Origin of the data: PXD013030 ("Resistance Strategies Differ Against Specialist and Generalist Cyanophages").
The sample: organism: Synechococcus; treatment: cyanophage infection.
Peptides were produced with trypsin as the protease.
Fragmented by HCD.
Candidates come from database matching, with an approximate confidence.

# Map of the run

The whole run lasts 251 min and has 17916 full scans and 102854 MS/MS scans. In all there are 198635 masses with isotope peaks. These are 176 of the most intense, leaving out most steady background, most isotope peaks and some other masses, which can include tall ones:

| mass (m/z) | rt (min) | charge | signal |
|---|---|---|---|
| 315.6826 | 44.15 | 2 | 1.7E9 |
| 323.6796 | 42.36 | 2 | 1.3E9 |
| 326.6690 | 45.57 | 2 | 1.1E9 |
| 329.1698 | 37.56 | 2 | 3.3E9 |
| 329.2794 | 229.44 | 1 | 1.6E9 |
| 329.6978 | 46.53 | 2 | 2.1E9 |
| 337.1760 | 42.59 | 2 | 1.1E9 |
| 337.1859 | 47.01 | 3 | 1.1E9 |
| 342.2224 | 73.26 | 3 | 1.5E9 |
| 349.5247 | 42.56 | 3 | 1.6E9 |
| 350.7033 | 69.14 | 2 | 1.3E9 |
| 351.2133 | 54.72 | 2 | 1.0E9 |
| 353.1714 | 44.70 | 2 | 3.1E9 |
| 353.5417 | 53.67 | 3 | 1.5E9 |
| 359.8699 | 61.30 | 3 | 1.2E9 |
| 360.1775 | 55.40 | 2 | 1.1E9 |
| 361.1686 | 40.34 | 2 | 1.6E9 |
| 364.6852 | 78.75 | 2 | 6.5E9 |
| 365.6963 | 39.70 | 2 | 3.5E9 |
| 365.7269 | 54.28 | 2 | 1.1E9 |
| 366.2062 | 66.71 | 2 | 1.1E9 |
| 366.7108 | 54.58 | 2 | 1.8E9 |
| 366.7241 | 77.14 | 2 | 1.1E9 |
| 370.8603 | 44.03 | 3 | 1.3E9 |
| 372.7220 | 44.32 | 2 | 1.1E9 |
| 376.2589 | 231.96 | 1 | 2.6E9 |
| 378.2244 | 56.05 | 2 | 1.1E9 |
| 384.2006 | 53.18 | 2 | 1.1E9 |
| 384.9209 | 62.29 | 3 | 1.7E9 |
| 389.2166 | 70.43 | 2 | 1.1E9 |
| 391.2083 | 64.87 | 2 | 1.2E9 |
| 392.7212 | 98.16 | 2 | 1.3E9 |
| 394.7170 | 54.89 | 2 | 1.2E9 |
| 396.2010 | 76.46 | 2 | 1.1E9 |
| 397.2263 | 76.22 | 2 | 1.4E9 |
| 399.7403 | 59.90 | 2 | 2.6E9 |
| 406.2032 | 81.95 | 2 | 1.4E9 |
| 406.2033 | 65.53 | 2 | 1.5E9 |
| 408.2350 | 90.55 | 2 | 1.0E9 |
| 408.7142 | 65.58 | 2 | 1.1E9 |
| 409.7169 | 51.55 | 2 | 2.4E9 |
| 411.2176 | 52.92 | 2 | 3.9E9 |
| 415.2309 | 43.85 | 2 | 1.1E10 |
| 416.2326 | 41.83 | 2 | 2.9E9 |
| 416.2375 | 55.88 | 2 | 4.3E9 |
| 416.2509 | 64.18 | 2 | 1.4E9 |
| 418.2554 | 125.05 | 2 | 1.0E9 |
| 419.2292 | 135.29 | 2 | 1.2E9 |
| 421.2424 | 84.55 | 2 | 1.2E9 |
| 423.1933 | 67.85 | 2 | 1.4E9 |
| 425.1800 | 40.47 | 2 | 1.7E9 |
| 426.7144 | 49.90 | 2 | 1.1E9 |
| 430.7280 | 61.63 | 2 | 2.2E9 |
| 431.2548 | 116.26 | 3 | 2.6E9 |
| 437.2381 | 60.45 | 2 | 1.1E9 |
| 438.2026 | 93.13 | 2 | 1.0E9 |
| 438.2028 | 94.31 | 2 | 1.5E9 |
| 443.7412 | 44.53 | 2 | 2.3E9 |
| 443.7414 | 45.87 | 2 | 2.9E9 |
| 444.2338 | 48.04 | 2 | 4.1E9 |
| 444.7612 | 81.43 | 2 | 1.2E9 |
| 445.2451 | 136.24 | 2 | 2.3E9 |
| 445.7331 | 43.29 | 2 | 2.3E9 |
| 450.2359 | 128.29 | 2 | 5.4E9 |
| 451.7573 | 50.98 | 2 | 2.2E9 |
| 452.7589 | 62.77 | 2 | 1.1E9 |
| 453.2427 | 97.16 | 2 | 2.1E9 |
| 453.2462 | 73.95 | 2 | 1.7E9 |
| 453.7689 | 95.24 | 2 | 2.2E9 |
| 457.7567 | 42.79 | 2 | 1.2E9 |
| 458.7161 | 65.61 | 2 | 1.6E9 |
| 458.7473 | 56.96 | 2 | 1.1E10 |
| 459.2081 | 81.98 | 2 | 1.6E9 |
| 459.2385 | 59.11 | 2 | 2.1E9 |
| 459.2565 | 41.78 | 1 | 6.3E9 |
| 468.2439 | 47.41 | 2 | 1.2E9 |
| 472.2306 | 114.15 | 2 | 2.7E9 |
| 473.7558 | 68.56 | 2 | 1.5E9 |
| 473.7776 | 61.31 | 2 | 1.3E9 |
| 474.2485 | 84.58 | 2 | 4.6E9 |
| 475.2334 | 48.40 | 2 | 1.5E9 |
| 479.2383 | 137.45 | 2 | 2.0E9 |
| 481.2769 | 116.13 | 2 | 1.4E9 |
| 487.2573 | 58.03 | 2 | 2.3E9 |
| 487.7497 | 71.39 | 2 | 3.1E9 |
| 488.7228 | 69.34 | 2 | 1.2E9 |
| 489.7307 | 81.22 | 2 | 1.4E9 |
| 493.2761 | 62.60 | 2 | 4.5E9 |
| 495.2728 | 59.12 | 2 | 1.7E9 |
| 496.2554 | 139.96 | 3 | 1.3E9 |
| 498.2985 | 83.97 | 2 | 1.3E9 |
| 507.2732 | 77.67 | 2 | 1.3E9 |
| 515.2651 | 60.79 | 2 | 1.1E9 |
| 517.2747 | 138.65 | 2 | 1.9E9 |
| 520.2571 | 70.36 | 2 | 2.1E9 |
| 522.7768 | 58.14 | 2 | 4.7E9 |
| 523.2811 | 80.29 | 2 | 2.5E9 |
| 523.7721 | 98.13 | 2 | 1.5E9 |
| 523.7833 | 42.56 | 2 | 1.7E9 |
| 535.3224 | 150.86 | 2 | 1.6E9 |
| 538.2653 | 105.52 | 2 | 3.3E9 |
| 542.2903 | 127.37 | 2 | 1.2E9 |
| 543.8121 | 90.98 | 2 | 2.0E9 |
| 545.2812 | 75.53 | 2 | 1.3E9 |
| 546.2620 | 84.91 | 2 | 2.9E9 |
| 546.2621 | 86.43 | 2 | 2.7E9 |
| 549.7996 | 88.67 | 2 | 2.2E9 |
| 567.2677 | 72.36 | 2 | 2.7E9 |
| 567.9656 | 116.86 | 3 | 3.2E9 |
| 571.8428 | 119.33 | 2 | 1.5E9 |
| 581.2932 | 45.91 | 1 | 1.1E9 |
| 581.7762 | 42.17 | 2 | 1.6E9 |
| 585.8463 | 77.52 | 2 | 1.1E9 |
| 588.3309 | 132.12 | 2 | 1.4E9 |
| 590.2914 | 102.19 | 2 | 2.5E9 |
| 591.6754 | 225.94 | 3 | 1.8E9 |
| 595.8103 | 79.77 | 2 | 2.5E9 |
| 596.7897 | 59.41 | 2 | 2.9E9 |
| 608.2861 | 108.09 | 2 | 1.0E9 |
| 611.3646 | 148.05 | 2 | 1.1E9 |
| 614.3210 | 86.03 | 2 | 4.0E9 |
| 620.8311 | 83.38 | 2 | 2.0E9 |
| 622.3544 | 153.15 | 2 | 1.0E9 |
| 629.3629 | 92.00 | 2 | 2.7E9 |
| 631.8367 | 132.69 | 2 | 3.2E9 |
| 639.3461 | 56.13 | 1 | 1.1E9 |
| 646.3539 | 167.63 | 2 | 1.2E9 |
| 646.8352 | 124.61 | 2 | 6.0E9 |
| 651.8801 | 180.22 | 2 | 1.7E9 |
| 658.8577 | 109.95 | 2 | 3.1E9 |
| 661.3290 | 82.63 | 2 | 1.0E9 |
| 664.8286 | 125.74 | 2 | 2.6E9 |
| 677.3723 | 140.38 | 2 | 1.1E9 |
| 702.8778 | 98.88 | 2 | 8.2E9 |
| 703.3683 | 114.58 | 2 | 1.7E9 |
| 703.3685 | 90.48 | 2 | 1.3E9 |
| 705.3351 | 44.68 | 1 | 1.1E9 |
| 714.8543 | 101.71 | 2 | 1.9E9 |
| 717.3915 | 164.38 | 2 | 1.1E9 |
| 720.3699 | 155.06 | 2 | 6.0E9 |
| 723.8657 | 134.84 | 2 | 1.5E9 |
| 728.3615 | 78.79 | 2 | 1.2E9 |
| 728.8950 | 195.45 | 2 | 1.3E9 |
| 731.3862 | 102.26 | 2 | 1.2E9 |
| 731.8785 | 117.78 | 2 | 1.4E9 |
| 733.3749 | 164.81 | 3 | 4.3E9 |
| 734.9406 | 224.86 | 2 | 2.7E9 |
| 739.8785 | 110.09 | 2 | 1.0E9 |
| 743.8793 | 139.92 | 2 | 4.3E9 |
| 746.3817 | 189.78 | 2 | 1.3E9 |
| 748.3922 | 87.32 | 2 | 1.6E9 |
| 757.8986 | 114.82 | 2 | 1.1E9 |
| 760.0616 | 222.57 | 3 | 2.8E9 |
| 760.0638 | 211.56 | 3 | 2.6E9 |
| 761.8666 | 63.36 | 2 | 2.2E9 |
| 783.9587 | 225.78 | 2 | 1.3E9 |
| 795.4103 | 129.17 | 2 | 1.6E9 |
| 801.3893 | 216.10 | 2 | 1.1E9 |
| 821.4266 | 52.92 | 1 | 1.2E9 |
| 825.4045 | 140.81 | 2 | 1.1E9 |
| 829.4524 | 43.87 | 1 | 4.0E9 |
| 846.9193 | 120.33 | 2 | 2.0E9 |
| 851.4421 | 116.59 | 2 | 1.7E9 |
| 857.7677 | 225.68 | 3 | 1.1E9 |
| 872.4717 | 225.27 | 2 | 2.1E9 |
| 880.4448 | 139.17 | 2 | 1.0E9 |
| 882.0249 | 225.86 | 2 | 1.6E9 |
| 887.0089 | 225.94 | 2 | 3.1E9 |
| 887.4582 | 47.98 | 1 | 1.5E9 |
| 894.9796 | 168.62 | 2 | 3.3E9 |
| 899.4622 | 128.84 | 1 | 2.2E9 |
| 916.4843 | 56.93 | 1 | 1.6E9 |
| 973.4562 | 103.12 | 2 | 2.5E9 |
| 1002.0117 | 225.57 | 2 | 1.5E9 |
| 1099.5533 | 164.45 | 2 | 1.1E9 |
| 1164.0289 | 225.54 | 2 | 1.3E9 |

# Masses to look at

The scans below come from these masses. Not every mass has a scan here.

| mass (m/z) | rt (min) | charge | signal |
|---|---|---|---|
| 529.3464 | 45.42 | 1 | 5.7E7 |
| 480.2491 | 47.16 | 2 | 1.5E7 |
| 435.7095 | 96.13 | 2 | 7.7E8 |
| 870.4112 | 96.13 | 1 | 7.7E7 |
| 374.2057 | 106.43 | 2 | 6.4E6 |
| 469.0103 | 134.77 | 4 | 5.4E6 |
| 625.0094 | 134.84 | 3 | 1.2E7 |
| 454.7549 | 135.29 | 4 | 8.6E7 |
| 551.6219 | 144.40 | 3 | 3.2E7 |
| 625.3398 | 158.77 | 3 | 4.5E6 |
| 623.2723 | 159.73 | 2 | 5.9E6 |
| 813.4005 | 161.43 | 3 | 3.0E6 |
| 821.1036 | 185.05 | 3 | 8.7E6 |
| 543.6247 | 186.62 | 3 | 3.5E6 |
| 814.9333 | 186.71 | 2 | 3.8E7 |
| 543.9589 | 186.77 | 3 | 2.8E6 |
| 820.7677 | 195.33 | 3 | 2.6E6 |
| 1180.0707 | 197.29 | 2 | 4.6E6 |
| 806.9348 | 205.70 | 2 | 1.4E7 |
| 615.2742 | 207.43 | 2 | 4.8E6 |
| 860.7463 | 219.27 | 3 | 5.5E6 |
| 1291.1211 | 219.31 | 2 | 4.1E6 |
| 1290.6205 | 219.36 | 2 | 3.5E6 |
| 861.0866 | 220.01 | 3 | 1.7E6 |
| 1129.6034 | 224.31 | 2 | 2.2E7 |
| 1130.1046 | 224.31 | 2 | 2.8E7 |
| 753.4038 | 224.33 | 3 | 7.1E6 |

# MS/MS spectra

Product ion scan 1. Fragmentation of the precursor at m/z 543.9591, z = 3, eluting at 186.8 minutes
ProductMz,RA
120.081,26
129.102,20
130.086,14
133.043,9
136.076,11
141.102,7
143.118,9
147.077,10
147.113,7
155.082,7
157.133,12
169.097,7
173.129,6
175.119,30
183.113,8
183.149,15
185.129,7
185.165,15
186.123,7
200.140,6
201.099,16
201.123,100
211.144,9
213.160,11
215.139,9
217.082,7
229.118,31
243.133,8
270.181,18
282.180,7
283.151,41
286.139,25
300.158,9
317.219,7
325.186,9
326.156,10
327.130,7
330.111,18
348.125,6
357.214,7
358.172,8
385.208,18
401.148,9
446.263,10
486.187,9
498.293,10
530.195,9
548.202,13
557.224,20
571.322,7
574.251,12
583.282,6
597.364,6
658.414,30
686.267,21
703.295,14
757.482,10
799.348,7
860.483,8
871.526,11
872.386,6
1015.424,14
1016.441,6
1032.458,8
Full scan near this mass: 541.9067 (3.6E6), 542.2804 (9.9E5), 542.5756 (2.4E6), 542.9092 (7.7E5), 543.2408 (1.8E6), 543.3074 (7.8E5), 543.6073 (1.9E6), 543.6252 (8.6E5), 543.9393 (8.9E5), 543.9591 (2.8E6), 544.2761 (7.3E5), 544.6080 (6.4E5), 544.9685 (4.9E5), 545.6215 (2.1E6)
Possible sequences: {"EAM(ox)AEPLNVIVEAVK picked at isotope +1": "secure, 99%"}
Peak identities: 147.113 y1, 317.219 y3, 446.263 y4, 658.414 y6, 757.482 y7, 871.526 y8, 348.125 b3, 548.202 b5, 872.386 b8, 129.102 y1-H2O, 130.086 y1-NH3, 330.111 b3-H2O, 401.148 b4-H2O, 530.195 b5-H2O

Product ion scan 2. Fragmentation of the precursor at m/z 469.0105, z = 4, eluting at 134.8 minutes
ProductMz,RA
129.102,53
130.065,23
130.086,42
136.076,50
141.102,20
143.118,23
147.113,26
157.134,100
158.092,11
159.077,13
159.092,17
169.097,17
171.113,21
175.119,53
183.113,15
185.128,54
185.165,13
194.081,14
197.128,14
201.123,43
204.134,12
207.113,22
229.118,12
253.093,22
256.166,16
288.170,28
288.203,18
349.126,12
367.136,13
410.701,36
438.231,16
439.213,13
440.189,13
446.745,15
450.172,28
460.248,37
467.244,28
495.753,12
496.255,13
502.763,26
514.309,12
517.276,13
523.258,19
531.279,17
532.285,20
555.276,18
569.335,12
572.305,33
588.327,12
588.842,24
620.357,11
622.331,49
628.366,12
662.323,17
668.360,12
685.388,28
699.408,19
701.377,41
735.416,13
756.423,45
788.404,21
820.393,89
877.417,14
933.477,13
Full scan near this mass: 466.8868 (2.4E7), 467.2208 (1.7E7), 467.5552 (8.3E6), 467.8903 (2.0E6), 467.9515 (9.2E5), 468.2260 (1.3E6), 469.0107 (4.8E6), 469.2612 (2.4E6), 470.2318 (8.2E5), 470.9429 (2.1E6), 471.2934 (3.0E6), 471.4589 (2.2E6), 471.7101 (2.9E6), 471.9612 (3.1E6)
Possible sequences: {"(cam)-TKVDALAIAIGTSHGAYK": "probable, 85%", "something unlisted": "outside chance, 15%"}
Peak identities: 147.113 y1, 438.231 y4, 662.323 y6, 820.393 y8, 410.701 y8++, 933.477 y9, 467.244 y9++, 502.763 y10++, 159.077 b1, 572.305 b5, 685.388 b6, 756.423 b7, 129.102 y1-H2O, 130.086 y1-NH3, 555.276 b5-NH3, 668.360 b6-NH3, 256.166 internal-ALA, 136.076 imm. Y

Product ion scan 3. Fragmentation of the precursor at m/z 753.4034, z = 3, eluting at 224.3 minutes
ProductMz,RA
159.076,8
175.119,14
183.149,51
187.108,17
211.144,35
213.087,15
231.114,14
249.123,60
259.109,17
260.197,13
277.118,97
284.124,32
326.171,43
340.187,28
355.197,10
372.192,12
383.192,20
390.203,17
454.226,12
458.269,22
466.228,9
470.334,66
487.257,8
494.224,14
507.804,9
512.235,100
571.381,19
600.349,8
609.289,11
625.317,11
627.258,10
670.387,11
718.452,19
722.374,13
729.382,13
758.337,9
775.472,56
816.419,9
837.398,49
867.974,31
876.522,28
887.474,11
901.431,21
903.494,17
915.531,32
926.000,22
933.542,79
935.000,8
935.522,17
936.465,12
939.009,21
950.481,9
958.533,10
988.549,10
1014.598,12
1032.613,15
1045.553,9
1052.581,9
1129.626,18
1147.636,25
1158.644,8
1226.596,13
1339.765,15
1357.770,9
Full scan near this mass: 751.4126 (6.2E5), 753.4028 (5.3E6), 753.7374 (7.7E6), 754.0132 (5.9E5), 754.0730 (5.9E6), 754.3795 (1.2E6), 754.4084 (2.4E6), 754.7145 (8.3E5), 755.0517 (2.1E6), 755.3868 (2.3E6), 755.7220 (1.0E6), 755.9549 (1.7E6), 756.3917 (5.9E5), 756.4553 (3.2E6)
Possible sequences: {"EFLPIEGDPIDVGTGFTPLLK": "secure, 99%"}
Peak identities: 260.197 y2, 470.334 y4, 571.381 y5, 718.452 y6, 775.472 y7, 876.522 y8, 933.542 y9, 1032.613 y10, 1147.636 y11, 1357.770 y13, 935.000 y18++, 277.118 b2, 390.203 b3, 487.257 b4, 729.382 b6, 901.431 b8, 1226.596 b11, 915.531 y9-H2O, 458.269 y9-H2O++, 1014.598 y10-H2O, 507.804 y10-H2O++, 1129.626 y11-H2O, 1339.765 y13-H2O, 670.387 y13-H2O++, 926.000 y18-H2O++, 259.109 b2-H2O, 372.192 b3-H2O, 249.123 a2, 159.076 internal-GT, 183.149 internal-LP-CO, 211.144 internal-LP, 213.087 internal-DP, 326.171 internal-DPI, 340.187 internal-PIE, 383.192 internal-GDPI, 512.235 internal-PIEGD, 609.289 internal-PIEGDP

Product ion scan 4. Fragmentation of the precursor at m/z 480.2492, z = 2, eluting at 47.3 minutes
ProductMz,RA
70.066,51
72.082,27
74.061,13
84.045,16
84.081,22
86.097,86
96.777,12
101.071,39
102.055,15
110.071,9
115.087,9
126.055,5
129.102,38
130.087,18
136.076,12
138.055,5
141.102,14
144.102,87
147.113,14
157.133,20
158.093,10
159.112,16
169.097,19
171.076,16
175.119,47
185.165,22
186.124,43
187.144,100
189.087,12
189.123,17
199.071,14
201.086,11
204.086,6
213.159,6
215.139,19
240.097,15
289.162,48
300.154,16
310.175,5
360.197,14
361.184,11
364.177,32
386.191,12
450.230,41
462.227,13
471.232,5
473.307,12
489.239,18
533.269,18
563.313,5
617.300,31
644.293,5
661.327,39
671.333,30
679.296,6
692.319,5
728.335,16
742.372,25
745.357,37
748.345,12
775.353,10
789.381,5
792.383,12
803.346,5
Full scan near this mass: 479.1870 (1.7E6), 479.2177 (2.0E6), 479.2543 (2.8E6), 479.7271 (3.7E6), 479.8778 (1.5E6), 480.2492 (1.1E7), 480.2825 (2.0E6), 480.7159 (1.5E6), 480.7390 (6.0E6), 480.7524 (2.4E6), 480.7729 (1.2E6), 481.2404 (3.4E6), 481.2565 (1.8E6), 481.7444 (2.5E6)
Possible sequences: {"TLQQEANR": "secure, 99%"}
Peak identities: 175.119 y1, 289.162 y2, 360.197 y3, 489.239 y4, 617.300 y5, 745.357 y6, 215.139 b2, 671.333 b6, 158.093 y1-NH3, 471.232 y4-H2O, 728.335 y6-NH3, 364.177 y6-H2O++, 74.061 a1, 187.144 a2, 84.045 imm. E-H2O, 86.097 imm. L/I, 101.071 imm. Q, 102.055 imm. E

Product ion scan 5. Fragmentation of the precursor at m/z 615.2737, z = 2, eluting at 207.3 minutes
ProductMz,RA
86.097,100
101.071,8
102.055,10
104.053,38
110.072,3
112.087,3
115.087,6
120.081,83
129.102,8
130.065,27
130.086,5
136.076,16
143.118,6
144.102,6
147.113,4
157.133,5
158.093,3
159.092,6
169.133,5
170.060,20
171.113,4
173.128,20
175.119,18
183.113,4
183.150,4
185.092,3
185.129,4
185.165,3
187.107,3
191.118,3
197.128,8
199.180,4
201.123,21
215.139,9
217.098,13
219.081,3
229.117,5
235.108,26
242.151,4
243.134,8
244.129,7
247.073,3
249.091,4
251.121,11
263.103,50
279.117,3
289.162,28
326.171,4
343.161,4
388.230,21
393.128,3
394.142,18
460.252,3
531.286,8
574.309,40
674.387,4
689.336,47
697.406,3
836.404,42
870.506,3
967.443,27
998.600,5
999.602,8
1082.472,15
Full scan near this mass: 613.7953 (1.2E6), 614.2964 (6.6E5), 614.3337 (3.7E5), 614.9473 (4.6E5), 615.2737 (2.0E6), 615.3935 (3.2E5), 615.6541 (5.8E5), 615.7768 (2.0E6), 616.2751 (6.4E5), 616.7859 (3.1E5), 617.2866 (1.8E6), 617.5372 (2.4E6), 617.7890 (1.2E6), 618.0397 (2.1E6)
Possible sequences: {"FDMFDWVGGR": "secure, 99%"}
Peak identities: 175.119 y1, 289.162 y3, 388.230 y4, 574.309 y5, 689.336 y6, 836.404 y7, 967.443 y8, 1082.472 y9, 263.103 b2, 394.142 b3, 158.093 y1-NH3, 235.108 a2, 219.081 internal-DM-CO, 247.073 internal-DM, 251.121 internal-MF-CO, 279.117 internal-MF, 104.053 imm. M, 112.087 imm. R-NH3, 120.081 imm. F, 159.092 imm. W

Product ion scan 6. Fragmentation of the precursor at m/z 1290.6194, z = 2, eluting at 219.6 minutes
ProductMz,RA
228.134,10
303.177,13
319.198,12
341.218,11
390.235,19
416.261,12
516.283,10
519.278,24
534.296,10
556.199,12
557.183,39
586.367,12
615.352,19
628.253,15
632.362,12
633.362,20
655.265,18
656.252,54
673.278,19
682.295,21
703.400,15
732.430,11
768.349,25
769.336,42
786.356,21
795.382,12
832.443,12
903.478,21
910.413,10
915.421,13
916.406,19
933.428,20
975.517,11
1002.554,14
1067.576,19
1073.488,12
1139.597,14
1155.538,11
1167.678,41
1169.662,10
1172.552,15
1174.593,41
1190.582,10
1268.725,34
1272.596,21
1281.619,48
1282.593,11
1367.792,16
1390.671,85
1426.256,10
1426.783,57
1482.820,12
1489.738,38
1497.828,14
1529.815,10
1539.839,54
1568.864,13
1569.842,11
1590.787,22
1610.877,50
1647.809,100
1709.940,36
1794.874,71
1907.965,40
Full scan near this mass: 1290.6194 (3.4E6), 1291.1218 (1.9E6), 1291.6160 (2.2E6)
Possible sequences: {"QTGGDDVLFGTVTN(deam)GDVAEAIEAATK": "secure, 98%"}
Peak identities: 319.198 y3, 390.235 y4, 519.278 y5, 632.362 y6, 703.400 y7, 832.443 y8, 903.478 y9, 1002.554 y10, 1174.593 y12, 1390.671 y14, 1489.738 y15, 1590.787 y16, 1647.809 y17, 1794.874 y18, 1907.965 y19, 673.278 b7, 786.356 b8, 933.428 b9, 1272.596 y13-NH3, 556.199 b6-H2O, 557.183 b6-NH3, 655.265 b7-H2O, 656.252 b7-NH3, 768.349 b8-H2O, 769.336 b8-NH3, 915.421 b9-H2O, 916.406 b9-NH3, 1073.488 b11-H2O, 1172.552 b12-H2O, 1281.619 prec-H2O++

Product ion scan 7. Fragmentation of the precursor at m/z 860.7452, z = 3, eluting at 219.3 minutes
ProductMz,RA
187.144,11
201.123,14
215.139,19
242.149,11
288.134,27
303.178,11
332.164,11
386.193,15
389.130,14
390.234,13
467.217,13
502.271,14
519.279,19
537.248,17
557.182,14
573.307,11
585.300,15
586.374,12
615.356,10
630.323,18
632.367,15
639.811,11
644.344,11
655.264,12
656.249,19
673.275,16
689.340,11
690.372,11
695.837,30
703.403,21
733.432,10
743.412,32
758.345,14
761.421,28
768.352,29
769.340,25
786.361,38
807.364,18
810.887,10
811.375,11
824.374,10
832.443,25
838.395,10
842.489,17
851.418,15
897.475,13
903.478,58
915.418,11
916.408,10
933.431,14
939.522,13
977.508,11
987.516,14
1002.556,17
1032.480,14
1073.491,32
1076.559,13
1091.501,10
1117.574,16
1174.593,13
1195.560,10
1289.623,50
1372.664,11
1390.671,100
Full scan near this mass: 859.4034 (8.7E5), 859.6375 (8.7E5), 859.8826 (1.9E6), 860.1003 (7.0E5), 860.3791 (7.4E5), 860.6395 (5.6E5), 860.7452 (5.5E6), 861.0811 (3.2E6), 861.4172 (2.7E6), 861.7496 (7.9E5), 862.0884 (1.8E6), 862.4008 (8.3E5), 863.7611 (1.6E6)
Same neutral mass as scan 6, at another charge and at about the same time. Recurring here: scan 6's y5, y6, y7, y8, y9, y10, y12 and y14.
Possible sequences: {"QTGGDDVLFGTVTN(deam)GDVAEAIEAATK": "secure, 99%"}
Peak identities: 390.234 y4, 519.279 y5, 632.367 y6, 703.403 y7, 832.443 y8, 903.478 y9, 1002.556 y10, 1117.574 y11, 1174.593 y12, 1289.623 y13, 1390.671 y14, 695.837 y14++, 673.275 b7, 786.361 b8, 933.431 b9, 1091.501 b11, 1372.664 y14-H2O, 557.182 b6-NH3, 655.264 b7-H2O, 656.249 b7-NH3, 768.352 b8-H2O, 769.340 b8-NH3, 915.418 b9-H2O, 916.408 b9-NH3, 1073.491 b11-H2O, 201.123 internal-TV, 389.130 internal-TN(deam)GD

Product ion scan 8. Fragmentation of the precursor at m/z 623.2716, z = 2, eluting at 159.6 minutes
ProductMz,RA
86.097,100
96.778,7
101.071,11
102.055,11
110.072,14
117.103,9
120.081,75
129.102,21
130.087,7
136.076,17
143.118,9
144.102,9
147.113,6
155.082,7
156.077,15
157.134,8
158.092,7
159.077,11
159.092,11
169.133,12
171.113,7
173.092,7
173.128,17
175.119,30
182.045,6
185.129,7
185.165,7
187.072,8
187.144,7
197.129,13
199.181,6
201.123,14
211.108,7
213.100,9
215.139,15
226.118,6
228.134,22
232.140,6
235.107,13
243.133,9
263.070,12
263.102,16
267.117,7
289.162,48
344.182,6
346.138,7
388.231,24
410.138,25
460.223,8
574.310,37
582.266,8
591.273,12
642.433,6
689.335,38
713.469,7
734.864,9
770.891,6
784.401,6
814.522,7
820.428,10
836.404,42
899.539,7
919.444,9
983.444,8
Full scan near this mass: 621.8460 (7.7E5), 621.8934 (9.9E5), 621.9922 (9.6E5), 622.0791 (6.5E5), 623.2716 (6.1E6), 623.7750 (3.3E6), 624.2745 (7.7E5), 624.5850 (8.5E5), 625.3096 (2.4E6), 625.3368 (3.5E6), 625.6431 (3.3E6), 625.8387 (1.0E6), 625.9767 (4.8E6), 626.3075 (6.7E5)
Compared with scan 5, this peptide measures about 16.00 Da heavier. The peaks in common include that scan's b2, y1, y3, y4, y5, y6 and y7. Shifted by that mass: scan 5's b3 to 410.138, y8 to 983.444.
Possible sequences: {"FDM(ox)FDWVGGR": "secure, 99%"}
Peak identities: 175.119 y1, 232.140 y2, 289.162 y3, 388.231 y4, 574.310 y5, 689.335 y6, 836.404 y7, 983.444 y8, 263.102 b2, 410.138 b3, 158.092 y1-NH3, 919.444 y8-CH4SO, 346.138 b3-CH4SO, 235.107 a2, 591.273 prec-CH4SO++, 120.081 imm. F, 159.092 imm. W

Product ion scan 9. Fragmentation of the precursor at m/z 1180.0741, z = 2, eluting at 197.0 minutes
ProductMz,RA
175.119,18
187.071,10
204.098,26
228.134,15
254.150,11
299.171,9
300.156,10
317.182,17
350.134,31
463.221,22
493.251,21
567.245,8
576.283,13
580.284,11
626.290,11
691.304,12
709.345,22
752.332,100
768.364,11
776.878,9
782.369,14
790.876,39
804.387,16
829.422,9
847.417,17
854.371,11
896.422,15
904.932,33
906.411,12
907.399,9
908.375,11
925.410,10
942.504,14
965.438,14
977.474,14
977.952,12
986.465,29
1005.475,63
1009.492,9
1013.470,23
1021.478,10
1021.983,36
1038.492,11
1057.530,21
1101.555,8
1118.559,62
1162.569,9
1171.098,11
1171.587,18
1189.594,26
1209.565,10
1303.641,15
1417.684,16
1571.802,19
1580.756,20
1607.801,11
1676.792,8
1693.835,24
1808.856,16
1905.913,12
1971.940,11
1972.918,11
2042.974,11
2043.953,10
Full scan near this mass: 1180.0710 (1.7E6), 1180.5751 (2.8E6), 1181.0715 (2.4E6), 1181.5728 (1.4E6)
Possible sequences: {"ANHGISGDPGVIANNYIDYAINA": "secure, 99%"}
Peak identities: 204.098 y2, 317.182 y3, 1607.801 y15, 493.251 b5, 580.284 b6, 752.332 b8, 906.411 b10, 1005.475 b11, 1118.559 b12, 1189.594 b13, 1303.641 b14, 1417.684 b15, 709.345 b15++, 1580.756 b16, 790.876 b16++, 1693.835 b17, 847.417 b17++, 1808.856 b18, 904.932 b18++, 986.465 b19++, 2042.974 b20, 1021.983 b20++, 187.071 y2-NH3, 299.171 y3-H2O, 300.156 y3-NH3, 1038.492 y9-H2O, 1171.587 b13-H2O, 782.369 b16-NH3++, 1676.792 b17-NH3, 896.422 b18-NH3++, 977.952 b19-NH3++, 1013.470 b20-NH3++, 228.134 internal-IN, 254.150 internal-PGV, 350.134 internal-DYA, 463.221 internal-IDYA

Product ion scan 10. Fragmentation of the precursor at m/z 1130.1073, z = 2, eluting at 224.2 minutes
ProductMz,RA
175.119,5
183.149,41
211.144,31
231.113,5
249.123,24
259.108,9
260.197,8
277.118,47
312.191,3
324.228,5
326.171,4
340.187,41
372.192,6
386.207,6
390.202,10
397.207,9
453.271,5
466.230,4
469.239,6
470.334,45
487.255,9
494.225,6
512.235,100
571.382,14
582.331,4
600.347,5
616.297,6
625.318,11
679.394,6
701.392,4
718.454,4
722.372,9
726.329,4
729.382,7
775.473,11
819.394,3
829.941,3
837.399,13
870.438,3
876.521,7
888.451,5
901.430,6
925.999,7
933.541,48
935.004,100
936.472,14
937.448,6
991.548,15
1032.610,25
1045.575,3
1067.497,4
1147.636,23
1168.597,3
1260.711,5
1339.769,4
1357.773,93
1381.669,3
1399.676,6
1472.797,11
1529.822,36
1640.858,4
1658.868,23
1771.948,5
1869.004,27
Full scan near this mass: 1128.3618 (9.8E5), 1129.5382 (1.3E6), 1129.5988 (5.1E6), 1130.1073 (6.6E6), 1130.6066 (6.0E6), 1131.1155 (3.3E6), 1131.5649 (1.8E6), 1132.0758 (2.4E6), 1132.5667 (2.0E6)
Possible sequences: {"EFLPIEGDPIDVGTGFTPLLK picked at isotope +1": "secure, 99%"}
Peak identities: 260.197 y2, 470.334 y4, 571.382 y5, 718.454 y6, 775.473 y7, 876.521 y8, 933.541 y9, 1032.610 y10, 1147.636 y11, 1260.711 y12, 1357.773 y13, 679.394 y13++, 1472.797 y14, 1529.822 y15, 1658.868 y16, 829.941 y16++, 1771.948 y17, 1869.004 y18, 935.004 y18++, 991.548 y19++, 277.118 b2, 390.202 b3, 487.255 b4, 729.382 b6, 901.430 b8, 1339.769 y13-H2O, 1640.858 y16-H2O, 925.999 y18-H2O++, 259.108 b2-H2O, 372.192 b3-H2O, 582.331 b5-H2O, 249.123 a2, 183.149 internal-LP-CO, 211.144 internal-LP, 312.191 internal-TPL, 324.228 internal-LPI, 326.171 internal-DPI, 340.187 internal-PIE, 397.207 internal-PIEG, 453.271 internal-LPIE, 512.235 internal-PIEGD

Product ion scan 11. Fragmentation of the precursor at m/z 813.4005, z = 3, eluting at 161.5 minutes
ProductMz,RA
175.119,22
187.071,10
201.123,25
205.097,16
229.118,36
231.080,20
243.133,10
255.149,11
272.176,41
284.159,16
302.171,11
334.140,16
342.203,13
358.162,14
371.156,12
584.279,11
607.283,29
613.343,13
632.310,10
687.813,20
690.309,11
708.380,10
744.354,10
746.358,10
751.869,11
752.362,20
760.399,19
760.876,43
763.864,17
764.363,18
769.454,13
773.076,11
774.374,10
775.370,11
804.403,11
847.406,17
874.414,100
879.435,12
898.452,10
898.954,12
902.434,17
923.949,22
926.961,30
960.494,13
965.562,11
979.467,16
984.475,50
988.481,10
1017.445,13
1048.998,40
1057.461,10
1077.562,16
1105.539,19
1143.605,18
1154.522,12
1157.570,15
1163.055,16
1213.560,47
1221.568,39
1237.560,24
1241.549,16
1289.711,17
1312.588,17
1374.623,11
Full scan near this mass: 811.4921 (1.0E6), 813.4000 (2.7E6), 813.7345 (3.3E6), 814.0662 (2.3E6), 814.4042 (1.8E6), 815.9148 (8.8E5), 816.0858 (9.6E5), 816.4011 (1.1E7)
Possible sequences: {"IDIEDGGIVTIASHDGAAAEEAQR": "secure, 99%"}
Peak identities: 175.119 y1, 774.374 y7, 902.434 y9, 1154.522 y11, 1241.549 y12, 1312.588 y13, 763.864 y15++, 898.452 y18++, 926.961 y19++, 984.475 y20++, 1048.998 y21++, 1105.539 y22++, 1163.055 y23++, 229.118 b2, 342.203 b3, 201.123 a2, 358.162 internal-DIE, 764.363 y15++ 13C, 898.954 y18++ 13C

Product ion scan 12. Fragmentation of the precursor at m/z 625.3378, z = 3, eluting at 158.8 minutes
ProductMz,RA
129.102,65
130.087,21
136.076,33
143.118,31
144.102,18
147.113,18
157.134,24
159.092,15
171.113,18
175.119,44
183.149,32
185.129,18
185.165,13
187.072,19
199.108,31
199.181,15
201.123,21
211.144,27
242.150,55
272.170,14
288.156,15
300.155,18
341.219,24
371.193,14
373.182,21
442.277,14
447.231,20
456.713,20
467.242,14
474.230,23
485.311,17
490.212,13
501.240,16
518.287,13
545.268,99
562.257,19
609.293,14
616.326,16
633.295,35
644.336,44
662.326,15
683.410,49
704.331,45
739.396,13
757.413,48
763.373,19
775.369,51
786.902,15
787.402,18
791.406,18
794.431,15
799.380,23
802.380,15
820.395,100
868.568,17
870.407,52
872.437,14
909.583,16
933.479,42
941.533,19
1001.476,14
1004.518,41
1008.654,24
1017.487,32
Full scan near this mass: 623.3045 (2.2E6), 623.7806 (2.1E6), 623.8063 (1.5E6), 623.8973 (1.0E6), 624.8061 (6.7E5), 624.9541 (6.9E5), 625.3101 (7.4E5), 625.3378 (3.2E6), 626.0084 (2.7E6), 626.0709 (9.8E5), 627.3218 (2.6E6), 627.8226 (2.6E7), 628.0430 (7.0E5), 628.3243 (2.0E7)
Possible sequences: {"TK(cm)VDALAIAIGTSHGAYK": "uncertain, 40%", "something unlisted": "uncertain, 60%"}
Peak identities: 147.113 y1, 662.326 y6, 763.373 y7, 820.395 y8, 933.479 y9, 467.242 y9++, 1004.518 y10, 288.156 b2, 757.413 b7, 941.533 b9, 129.102 y1-H2O, 130.087 y1-NH3, 373.182 y7-H2O++, 802.380 y8-H2O, 739.396 b7-H2O, 242.150 internal-AIG, 300.155 internal-DAL, 371.193 internal-DALA, 136.076 imm. Y

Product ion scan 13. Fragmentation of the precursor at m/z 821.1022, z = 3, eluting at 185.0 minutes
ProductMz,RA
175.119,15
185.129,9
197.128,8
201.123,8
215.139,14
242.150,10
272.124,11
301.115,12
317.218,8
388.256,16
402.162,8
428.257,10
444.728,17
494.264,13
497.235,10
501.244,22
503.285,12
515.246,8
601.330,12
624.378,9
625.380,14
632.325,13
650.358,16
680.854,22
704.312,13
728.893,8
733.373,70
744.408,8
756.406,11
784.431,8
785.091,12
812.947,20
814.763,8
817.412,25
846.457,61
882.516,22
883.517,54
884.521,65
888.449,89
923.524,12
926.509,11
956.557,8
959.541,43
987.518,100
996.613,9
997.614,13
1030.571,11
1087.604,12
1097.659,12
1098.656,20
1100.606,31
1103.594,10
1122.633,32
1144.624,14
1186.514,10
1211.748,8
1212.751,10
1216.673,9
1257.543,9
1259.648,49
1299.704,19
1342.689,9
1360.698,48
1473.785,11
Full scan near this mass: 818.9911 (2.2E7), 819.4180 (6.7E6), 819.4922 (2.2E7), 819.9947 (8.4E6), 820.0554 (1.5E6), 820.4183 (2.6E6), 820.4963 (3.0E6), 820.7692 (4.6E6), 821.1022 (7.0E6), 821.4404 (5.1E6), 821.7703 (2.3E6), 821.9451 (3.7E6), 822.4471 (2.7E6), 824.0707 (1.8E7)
Possible sequences: {"KAM(ox)LEDIAVLTN(deam)GQLITEDAGLK picked at isotope +1": "probable, 90%"}
Peak identities: 317.218 y3, 388.256 y4, 503.285 y5, 632.325 y6, 733.373 y7, 846.457 y8, 959.541 y9, 1087.604 y10, 1144.624 y11, 1259.648 y12, 1360.698 y13, 680.854 y13++, 1473.785 y14, 817.412 b7, 888.449 b8, 444.728 b8++, 987.518 b9, 494.264 b9++, 1100.606 b10, 601.330 b11++, 1342.689 y13-H2O, 923.524 b9-CH4SO, 814.763 prec-H2O+++, 185.129 internal-IA, 197.128 internal-LT-H2O, 215.139 internal-LT, 242.150 internal-QL, 301.115 internal-N(deam)GQ, 402.162 internal-TN(deam)GQ

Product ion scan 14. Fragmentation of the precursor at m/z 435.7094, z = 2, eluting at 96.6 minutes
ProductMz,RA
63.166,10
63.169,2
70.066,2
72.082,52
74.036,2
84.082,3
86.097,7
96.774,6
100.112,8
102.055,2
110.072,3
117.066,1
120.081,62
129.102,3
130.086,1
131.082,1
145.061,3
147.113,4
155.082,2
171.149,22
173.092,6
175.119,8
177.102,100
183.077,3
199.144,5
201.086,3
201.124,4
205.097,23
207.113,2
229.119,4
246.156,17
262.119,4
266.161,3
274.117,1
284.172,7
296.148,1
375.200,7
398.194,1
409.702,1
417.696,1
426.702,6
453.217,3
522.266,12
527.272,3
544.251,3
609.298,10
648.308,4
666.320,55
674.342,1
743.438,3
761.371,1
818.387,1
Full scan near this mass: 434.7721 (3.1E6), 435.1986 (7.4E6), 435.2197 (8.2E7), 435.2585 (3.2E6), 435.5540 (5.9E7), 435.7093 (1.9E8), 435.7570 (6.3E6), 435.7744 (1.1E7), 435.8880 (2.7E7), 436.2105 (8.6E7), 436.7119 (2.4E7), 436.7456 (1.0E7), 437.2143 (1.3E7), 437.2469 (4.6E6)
Possible sequences: {"GFGSFEAR": "secure, 99%"}
Peak identities: 175.119 y1, 246.156 y2, 375.200 y3, 522.266 y4, 609.298 y5, 666.320 y6, 205.097 b2, 262.119 b3, 296.148 y5-H2O++, 648.308 y6-H2O, 398.194 y7-H2O++, 177.102 a2, 426.702 prec-H2O++, 117.066 internal-GS-CO, 145.061 internal-GS, 173.092 internal-EA-CO, 183.077 internal-EA-H2O, 201.086 internal-EA, 102.055 imm. E, 120.081 imm. F

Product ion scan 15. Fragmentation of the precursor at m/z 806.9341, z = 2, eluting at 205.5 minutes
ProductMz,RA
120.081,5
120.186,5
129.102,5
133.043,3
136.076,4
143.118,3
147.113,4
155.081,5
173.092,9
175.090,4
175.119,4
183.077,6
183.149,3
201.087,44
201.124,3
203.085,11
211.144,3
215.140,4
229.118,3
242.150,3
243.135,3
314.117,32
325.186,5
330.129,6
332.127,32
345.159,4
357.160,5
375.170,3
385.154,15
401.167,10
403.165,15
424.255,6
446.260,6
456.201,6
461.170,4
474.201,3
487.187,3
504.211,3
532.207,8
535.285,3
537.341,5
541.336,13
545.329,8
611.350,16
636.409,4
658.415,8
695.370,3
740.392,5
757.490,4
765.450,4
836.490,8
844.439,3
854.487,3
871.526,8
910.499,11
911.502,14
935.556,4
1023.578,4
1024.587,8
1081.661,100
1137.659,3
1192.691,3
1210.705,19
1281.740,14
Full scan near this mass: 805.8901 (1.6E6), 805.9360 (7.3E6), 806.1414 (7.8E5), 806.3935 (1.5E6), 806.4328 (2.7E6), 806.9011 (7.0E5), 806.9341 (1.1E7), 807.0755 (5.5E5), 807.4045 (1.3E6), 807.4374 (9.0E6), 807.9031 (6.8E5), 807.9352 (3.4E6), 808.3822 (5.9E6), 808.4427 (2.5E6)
Possible sequences: {"EAMAEPLNVIVEAVK": "secure, 99%"}
Peak identities: 147.113 y1, 446.260 y4, 545.329 y5, 658.415 y6, 871.526 y8, 1081.661 y10, 541.336 y10++, 1210.705 y11, 1281.740 y12, 201.087 b2, 332.127 b3, 403.165 b4, 532.207 b5, 129.102 y1-H2O, 1192.691 y11-H2O, 183.077 b2-H2O, 314.117 b3-H2O, 385.154 b4-H2O, 173.092 a2, 375.170 a4, 504.211 a5, 175.090 internal-AM-CO, 183.149 internal-PL-CO, 201.124 internal-VE-CO, 203.085 internal-AM, 211.144 internal-PL, 229.118 internal-VE, 325.186 internal-PLN, 424.255 internal-PLNV, 537.341 internal-PLNVI, 636.409 internal-PLNVIV

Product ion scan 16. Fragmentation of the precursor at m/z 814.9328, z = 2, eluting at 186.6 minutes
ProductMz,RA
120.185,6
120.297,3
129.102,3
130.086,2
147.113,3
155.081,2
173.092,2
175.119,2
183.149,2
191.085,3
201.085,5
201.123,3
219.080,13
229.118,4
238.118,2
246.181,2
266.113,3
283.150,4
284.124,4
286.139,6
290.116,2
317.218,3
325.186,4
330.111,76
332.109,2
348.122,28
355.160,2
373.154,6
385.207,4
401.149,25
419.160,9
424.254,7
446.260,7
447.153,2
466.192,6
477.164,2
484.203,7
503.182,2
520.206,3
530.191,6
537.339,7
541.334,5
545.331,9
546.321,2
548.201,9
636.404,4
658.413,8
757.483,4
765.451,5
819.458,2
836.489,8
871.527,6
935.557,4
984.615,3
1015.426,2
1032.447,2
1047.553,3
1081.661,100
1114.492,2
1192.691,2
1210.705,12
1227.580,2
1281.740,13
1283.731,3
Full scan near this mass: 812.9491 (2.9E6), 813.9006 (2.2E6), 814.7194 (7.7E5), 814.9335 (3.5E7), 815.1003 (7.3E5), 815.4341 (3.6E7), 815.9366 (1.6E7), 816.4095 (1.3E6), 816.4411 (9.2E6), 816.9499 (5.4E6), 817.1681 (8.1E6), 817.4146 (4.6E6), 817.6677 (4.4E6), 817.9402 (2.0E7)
Compared with scan 15, this peptide measures about 16.00 Da heavier. Shared peaks include that scan's y4, y5, y6, y8, y10, y10++, y11 and y12. Shifted by that mass: that scan's b3 to 348.122, b4 to 419.160, b5 to 548.201.
Possible sequences: {"EAM(ox)AEPLNVIVEAVK": "secure, 99%"}
Peak identities: 147.113 y1, 246.181 y2, 317.218 y3, 446.260 y4, 545.331 y5, 658.413 y6, 757.483 y7, 871.527 y8, 984.615 y9, 1081.661 y10, 541.334 y10++, 1210.705 y11, 1281.740 y12, 201.085 b2, 348.122 b3, 419.160 b4, 548.201 b5, 129.102 y1-H2O, 130.086 y1-NH3, 1192.691 y11-H2O, 284.124 b3-CH4SO, 330.111 b3-H2O, 355.160 b4-CH4SO, 401.149 b4-H2O, 484.203 b5-CH4SO, 530.191 b5-H2O, 173.092 a2, 520.206 a5, 191.085 internal-AM(ox)-CO, 201.123 internal-VE-CO, 219.080 internal-AM(ox), 229.118 internal-VE, 290.116 internal-AM(ox)A, 325.186 internal-PLN, 424.254 internal-PLNV, 537.339 internal-PLNVI, 636.404 internal-PLNVIV

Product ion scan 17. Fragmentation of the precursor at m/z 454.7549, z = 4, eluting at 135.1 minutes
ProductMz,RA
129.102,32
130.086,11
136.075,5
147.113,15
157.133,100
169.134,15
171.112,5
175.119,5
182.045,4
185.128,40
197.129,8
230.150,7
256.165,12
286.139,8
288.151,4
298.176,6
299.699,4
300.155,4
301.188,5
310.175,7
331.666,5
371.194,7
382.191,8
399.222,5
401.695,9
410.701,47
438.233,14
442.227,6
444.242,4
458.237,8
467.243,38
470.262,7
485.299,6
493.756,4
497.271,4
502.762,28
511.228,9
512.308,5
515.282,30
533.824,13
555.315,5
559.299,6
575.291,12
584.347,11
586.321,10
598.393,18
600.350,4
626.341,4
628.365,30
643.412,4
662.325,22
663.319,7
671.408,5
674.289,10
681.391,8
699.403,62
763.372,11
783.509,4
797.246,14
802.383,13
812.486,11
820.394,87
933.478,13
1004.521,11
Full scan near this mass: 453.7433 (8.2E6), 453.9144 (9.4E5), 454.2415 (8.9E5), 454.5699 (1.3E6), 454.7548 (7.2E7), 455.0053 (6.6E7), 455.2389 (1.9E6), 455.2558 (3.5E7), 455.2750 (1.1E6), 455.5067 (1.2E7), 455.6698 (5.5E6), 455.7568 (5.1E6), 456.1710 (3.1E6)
Compared with scan 2, the neutral mass is about 57.02 Da lighter. Shared peaks include that scan's y1, y4, y6, y8, y8++, y9, y9++ and y10++. Shifted by that mass: scan 2's b5 to 515.282, b6 to 628.365, b7 to 699.403.
Possible sequences: {"TKVDALAIAIGTSHGAYK": "secure, 99%"}
Peak identities: 147.113 y1, 310.175 y2, 438.233 y4, 575.291 y5, 288.151 y5++, 662.325 y6, 331.666 y6++, 763.372 y7, 382.191 y7++, 820.394 y8, 410.701 y8++, 933.478 y9, 467.243 y9++, 1004.521 y10, 502.762 y10++, 559.299 y11++, 230.150 b2, 444.242 b4, 515.282 b5, 628.365 b6, 699.403 b7, 812.486 b8, 129.102 y1-H2O, 130.086 y1-NH3, 802.383 y8-H2O, 401.695 y8-H2O++, 458.237 y9-H2O++, 493.756 y10-H2O++, 497.271 b5-H2O, 681.391 b7-H2O, 671.408 a7, 157.133 internal-AL-CO, 171.112 internal-IG, 185.128 internal-AL, 256.165 internal-ALA, 286.139 internal-VDA, 300.155 internal-DAL, 371.194 internal-DALA, 399.222 internal-VDAL, 136.075 imm. Y

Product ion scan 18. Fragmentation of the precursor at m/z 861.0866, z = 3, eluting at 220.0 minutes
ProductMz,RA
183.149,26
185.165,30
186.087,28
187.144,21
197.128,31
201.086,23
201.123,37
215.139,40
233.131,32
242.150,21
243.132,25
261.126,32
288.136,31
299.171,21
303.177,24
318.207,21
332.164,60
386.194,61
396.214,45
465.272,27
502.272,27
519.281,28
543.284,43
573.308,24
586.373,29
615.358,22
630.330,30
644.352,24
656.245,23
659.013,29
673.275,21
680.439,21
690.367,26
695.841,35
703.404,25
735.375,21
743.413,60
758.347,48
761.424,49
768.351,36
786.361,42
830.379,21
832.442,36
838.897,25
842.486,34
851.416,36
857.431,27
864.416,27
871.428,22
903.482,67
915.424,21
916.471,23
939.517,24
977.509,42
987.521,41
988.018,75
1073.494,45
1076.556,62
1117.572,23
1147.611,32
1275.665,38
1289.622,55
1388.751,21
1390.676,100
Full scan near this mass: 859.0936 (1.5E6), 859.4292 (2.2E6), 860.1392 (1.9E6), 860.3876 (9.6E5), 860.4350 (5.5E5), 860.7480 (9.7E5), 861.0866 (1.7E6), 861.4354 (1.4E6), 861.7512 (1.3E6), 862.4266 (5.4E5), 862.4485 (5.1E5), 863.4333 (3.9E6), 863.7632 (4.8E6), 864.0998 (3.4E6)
Possible sequences: {"QTGGDDVLFGTVTN(deam)GDVAEAIEAATK picked at isotope +1": "probable, 90%"}
Peak identities: 519.281 y5, 703.404 y7, 832.442 y8, 903.482 y9, 1117.572 y11, 1289.622 y13, 1390.676 y14, 695.841 y14++, 673.275 b7, 786.361 b8, 656.245 b7-NH3, 768.351 b8-H2O, 915.424 b9-H2O, 1073.494 b11-H2O

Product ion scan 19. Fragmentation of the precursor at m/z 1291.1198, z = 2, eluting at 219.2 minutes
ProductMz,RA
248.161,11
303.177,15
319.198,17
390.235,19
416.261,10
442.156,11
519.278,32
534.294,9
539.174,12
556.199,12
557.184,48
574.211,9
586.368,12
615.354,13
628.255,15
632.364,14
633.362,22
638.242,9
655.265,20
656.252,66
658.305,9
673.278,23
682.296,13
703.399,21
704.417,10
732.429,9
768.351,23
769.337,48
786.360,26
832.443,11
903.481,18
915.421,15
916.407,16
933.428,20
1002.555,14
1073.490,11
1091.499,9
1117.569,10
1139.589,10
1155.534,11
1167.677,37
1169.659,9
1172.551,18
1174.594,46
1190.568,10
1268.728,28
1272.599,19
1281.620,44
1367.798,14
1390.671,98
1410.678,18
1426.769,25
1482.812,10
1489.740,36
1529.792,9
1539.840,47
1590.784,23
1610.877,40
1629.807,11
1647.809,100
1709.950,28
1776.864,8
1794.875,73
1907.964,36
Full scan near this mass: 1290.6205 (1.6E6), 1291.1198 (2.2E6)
Possible sequences: {"QTGGDDVLFGTVTN(deam)GDVAEAIEAATK picked at isotope +1": "probable, 90%"}
Peak identities: 248.161 y2, 319.198 y3, 390.235 y4, 519.278 y5, 632.364 y6, 703.399 y7, 832.443 y8, 903.481 y9, 1002.555 y10, 1117.569 y11, 1174.594 y12, 1390.671 y14, 1489.740 y15, 1590.784 y16, 1647.809 y17, 1794.875 y18, 1907.964 y19, 574.211 b6, 673.278 b7, 786.360 b8, 933.428 b9, 1091.499 b11, 1190.568 b12, 1272.599 y13-NH3, 1629.807 y17-H2O, 1776.864 y18-H2O, 442.156 b5-NH3, 556.199 b6-H2O, 557.184 b6-NH3, 655.265 b7-H2O, 656.252 b7-NH3, 768.351 b8-H2O, 769.337 b8-NH3, 915.421 b9-H2O, 916.407 b9-NH3, 1073.490 b11-H2O, 1172.551 b12-H2O, 1281.620 prec-H2O++, 633.362 y6 13C

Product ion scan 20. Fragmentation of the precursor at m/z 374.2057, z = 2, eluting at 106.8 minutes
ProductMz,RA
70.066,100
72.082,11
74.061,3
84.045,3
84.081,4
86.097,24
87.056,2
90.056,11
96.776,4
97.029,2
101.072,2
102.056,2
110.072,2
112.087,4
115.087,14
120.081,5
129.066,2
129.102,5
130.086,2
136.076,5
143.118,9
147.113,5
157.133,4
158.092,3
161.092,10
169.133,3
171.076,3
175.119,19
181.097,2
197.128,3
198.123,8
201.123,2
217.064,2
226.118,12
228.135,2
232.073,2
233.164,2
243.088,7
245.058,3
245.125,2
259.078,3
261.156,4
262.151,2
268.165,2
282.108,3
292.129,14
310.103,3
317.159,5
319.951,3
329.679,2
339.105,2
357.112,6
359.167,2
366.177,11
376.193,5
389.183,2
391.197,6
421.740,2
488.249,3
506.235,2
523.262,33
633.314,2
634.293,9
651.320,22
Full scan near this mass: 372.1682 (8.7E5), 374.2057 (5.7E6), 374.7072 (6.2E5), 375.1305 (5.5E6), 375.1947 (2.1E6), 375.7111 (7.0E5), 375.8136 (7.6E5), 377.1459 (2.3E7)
Possible sequences: {"YQVPVAA": "uncertain, 40%", "something unlisted": "uncertain, 60%"}
Peak identities: 90.056 y1, 161.092 y2, 292.129 b2, 391.197 b3, 488.249 b4, 268.165 internal-PVA, 70.066 imm. P, 72.082 imm. V, 84.045 imm. Q-NH3, 101.072 imm. Q, 136.076 imm. Y

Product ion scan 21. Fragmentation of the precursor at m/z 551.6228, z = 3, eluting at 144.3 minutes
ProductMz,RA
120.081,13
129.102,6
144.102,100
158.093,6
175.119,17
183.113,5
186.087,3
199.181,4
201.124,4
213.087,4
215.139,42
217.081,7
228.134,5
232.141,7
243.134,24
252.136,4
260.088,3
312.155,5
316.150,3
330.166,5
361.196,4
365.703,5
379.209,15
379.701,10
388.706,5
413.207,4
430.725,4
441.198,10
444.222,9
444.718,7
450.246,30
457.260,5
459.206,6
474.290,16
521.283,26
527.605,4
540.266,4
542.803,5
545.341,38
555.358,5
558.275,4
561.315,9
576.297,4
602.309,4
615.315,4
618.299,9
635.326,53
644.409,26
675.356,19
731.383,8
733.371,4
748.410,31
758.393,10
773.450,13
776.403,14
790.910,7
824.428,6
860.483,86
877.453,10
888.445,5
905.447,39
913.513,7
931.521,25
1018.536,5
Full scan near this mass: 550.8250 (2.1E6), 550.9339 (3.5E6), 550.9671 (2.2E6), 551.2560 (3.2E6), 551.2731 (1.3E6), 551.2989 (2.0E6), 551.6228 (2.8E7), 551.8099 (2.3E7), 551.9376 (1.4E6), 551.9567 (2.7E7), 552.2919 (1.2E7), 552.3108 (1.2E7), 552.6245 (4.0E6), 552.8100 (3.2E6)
Possible sequences: {"GRFLSNTELNAAFGR": "secure, 99%"}
Peak identities: 175.119 y1, 232.141 y2, 379.209 y3, 450.246 y4, 521.283 y5, 635.326 y6, 748.410 y7, 877.453 y8, 361.196 b3, 561.315 b5, 675.356 b6, 776.403 b7, 388.706 b7++, 905.447 b8, 1018.536 b9, 602.309 b11++, 158.093 y1-NH3, 618.299 y6-NH3, 731.383 y7-NH3, 457.260 b4-NH3, 758.393 b7-H2O, 379.701 b7-H2O++, 444.222 b8-H2O++, 444.718 b8-NH3++, 558.275 b10-NH3++, 183.113 internal-LS-H2O, 186.087 internal-NA, 201.124 internal-LS, 215.139 internal-EL-CO, 228.134 internal-LN, 243.134 internal-EL, 120.081 imm. F

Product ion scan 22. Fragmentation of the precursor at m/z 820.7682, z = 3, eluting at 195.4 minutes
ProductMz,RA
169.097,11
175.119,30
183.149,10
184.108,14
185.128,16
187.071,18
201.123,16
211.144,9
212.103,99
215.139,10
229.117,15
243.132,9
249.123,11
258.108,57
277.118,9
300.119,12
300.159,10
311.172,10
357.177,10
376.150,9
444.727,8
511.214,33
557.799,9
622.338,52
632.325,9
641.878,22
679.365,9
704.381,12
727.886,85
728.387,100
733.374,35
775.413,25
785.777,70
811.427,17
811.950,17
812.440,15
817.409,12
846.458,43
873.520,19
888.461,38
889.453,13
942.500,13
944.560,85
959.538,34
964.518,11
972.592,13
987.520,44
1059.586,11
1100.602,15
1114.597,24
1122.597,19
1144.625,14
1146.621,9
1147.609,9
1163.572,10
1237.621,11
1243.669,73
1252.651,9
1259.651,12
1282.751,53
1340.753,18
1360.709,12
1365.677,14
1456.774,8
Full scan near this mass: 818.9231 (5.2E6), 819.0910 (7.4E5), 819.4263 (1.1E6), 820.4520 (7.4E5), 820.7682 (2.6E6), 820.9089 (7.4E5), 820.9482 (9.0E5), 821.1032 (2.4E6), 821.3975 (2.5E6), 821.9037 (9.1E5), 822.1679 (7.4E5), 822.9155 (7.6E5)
Possible sequences: {"KAM(ox)LEDIAVLTN(deam)GQLITEDAGLK": "probable, 90%"}
Peak identities: 632.325 y6, 733.374 y7, 846.458 y8, 959.538 y9, 1144.625 y11, 1259.651 y12, 1360.709 y13, 817.409 b7, 888.461 b8, 444.727 b8++, 987.520 b9, 1100.602 b10, 1456.774 y14-NH3, 728.387 y14-H2O++, 357.177 internal-DAGL

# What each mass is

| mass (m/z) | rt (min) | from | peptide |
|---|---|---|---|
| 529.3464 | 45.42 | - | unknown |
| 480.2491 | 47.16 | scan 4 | TLQQEANR |
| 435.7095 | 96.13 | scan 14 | GFGSFEAR |
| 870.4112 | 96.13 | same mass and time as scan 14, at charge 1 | GFGSFEAR |
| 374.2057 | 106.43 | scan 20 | YQVPVAA (only a guess) |
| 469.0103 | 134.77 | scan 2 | (cam)-TKVDALAIAIGTSHGAYK |
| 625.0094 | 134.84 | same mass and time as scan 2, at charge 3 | (cam)-TKVDALAIAIGTSHGAYK |
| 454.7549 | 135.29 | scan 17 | TKVDALAIAIGTSHGAYK |
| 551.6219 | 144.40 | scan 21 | GRFLSNTELNAAFGR |
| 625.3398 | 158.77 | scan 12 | TK(cm)VDALAIAIGTSHGAYK (only a guess) |
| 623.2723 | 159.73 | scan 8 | FDM(ox)FDWVGGR |
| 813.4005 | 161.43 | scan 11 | IDIEDGGIVTIASHDGAAAEEAQR |
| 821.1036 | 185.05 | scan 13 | KAM(ox)LEDIAVLTN(deam)GQLITEDAGLK picked at isotope +1 |
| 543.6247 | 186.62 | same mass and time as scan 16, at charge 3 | EAM(ox)AEPLNVIVEAVK |
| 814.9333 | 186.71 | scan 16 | EAM(ox)AEPLNVIVEAVK |
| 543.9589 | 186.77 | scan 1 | EAM(ox)AEPLNVIVEAVK picked at isotope +1 |
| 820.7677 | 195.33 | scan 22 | KAM(ox)LEDIAVLTN(deam)GQLITEDAGLK |
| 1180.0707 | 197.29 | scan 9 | ANHGISGDPGVIANNYIDYAINA |
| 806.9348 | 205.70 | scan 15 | EAMAEPLNVIVEAVK |
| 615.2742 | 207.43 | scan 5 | FDMFDWVGGR |
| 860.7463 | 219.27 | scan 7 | QTGGDDVLFGTVTN(deam)GDVAEAIEAATK |
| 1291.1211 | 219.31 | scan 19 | QTGGDDVLFGTVTN(deam)GDVAEAIEAATK picked at isotope +1 |
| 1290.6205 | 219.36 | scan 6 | QTGGDDVLFGTVTN(deam)GDVAEAIEAATK |
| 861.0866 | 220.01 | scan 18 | QTGGDDVLFGTVTN(deam)GDVAEAIEAATK picked at isotope +1 |
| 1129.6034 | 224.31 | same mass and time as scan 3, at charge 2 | EFLPIEGDPIDVGTGFTPLLK |
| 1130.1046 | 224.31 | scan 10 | EFLPIEGDPIDVGTGFTPLLK picked at isotope +1 |
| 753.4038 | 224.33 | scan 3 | EFLPIEGDPIDVGTGFTPLLK |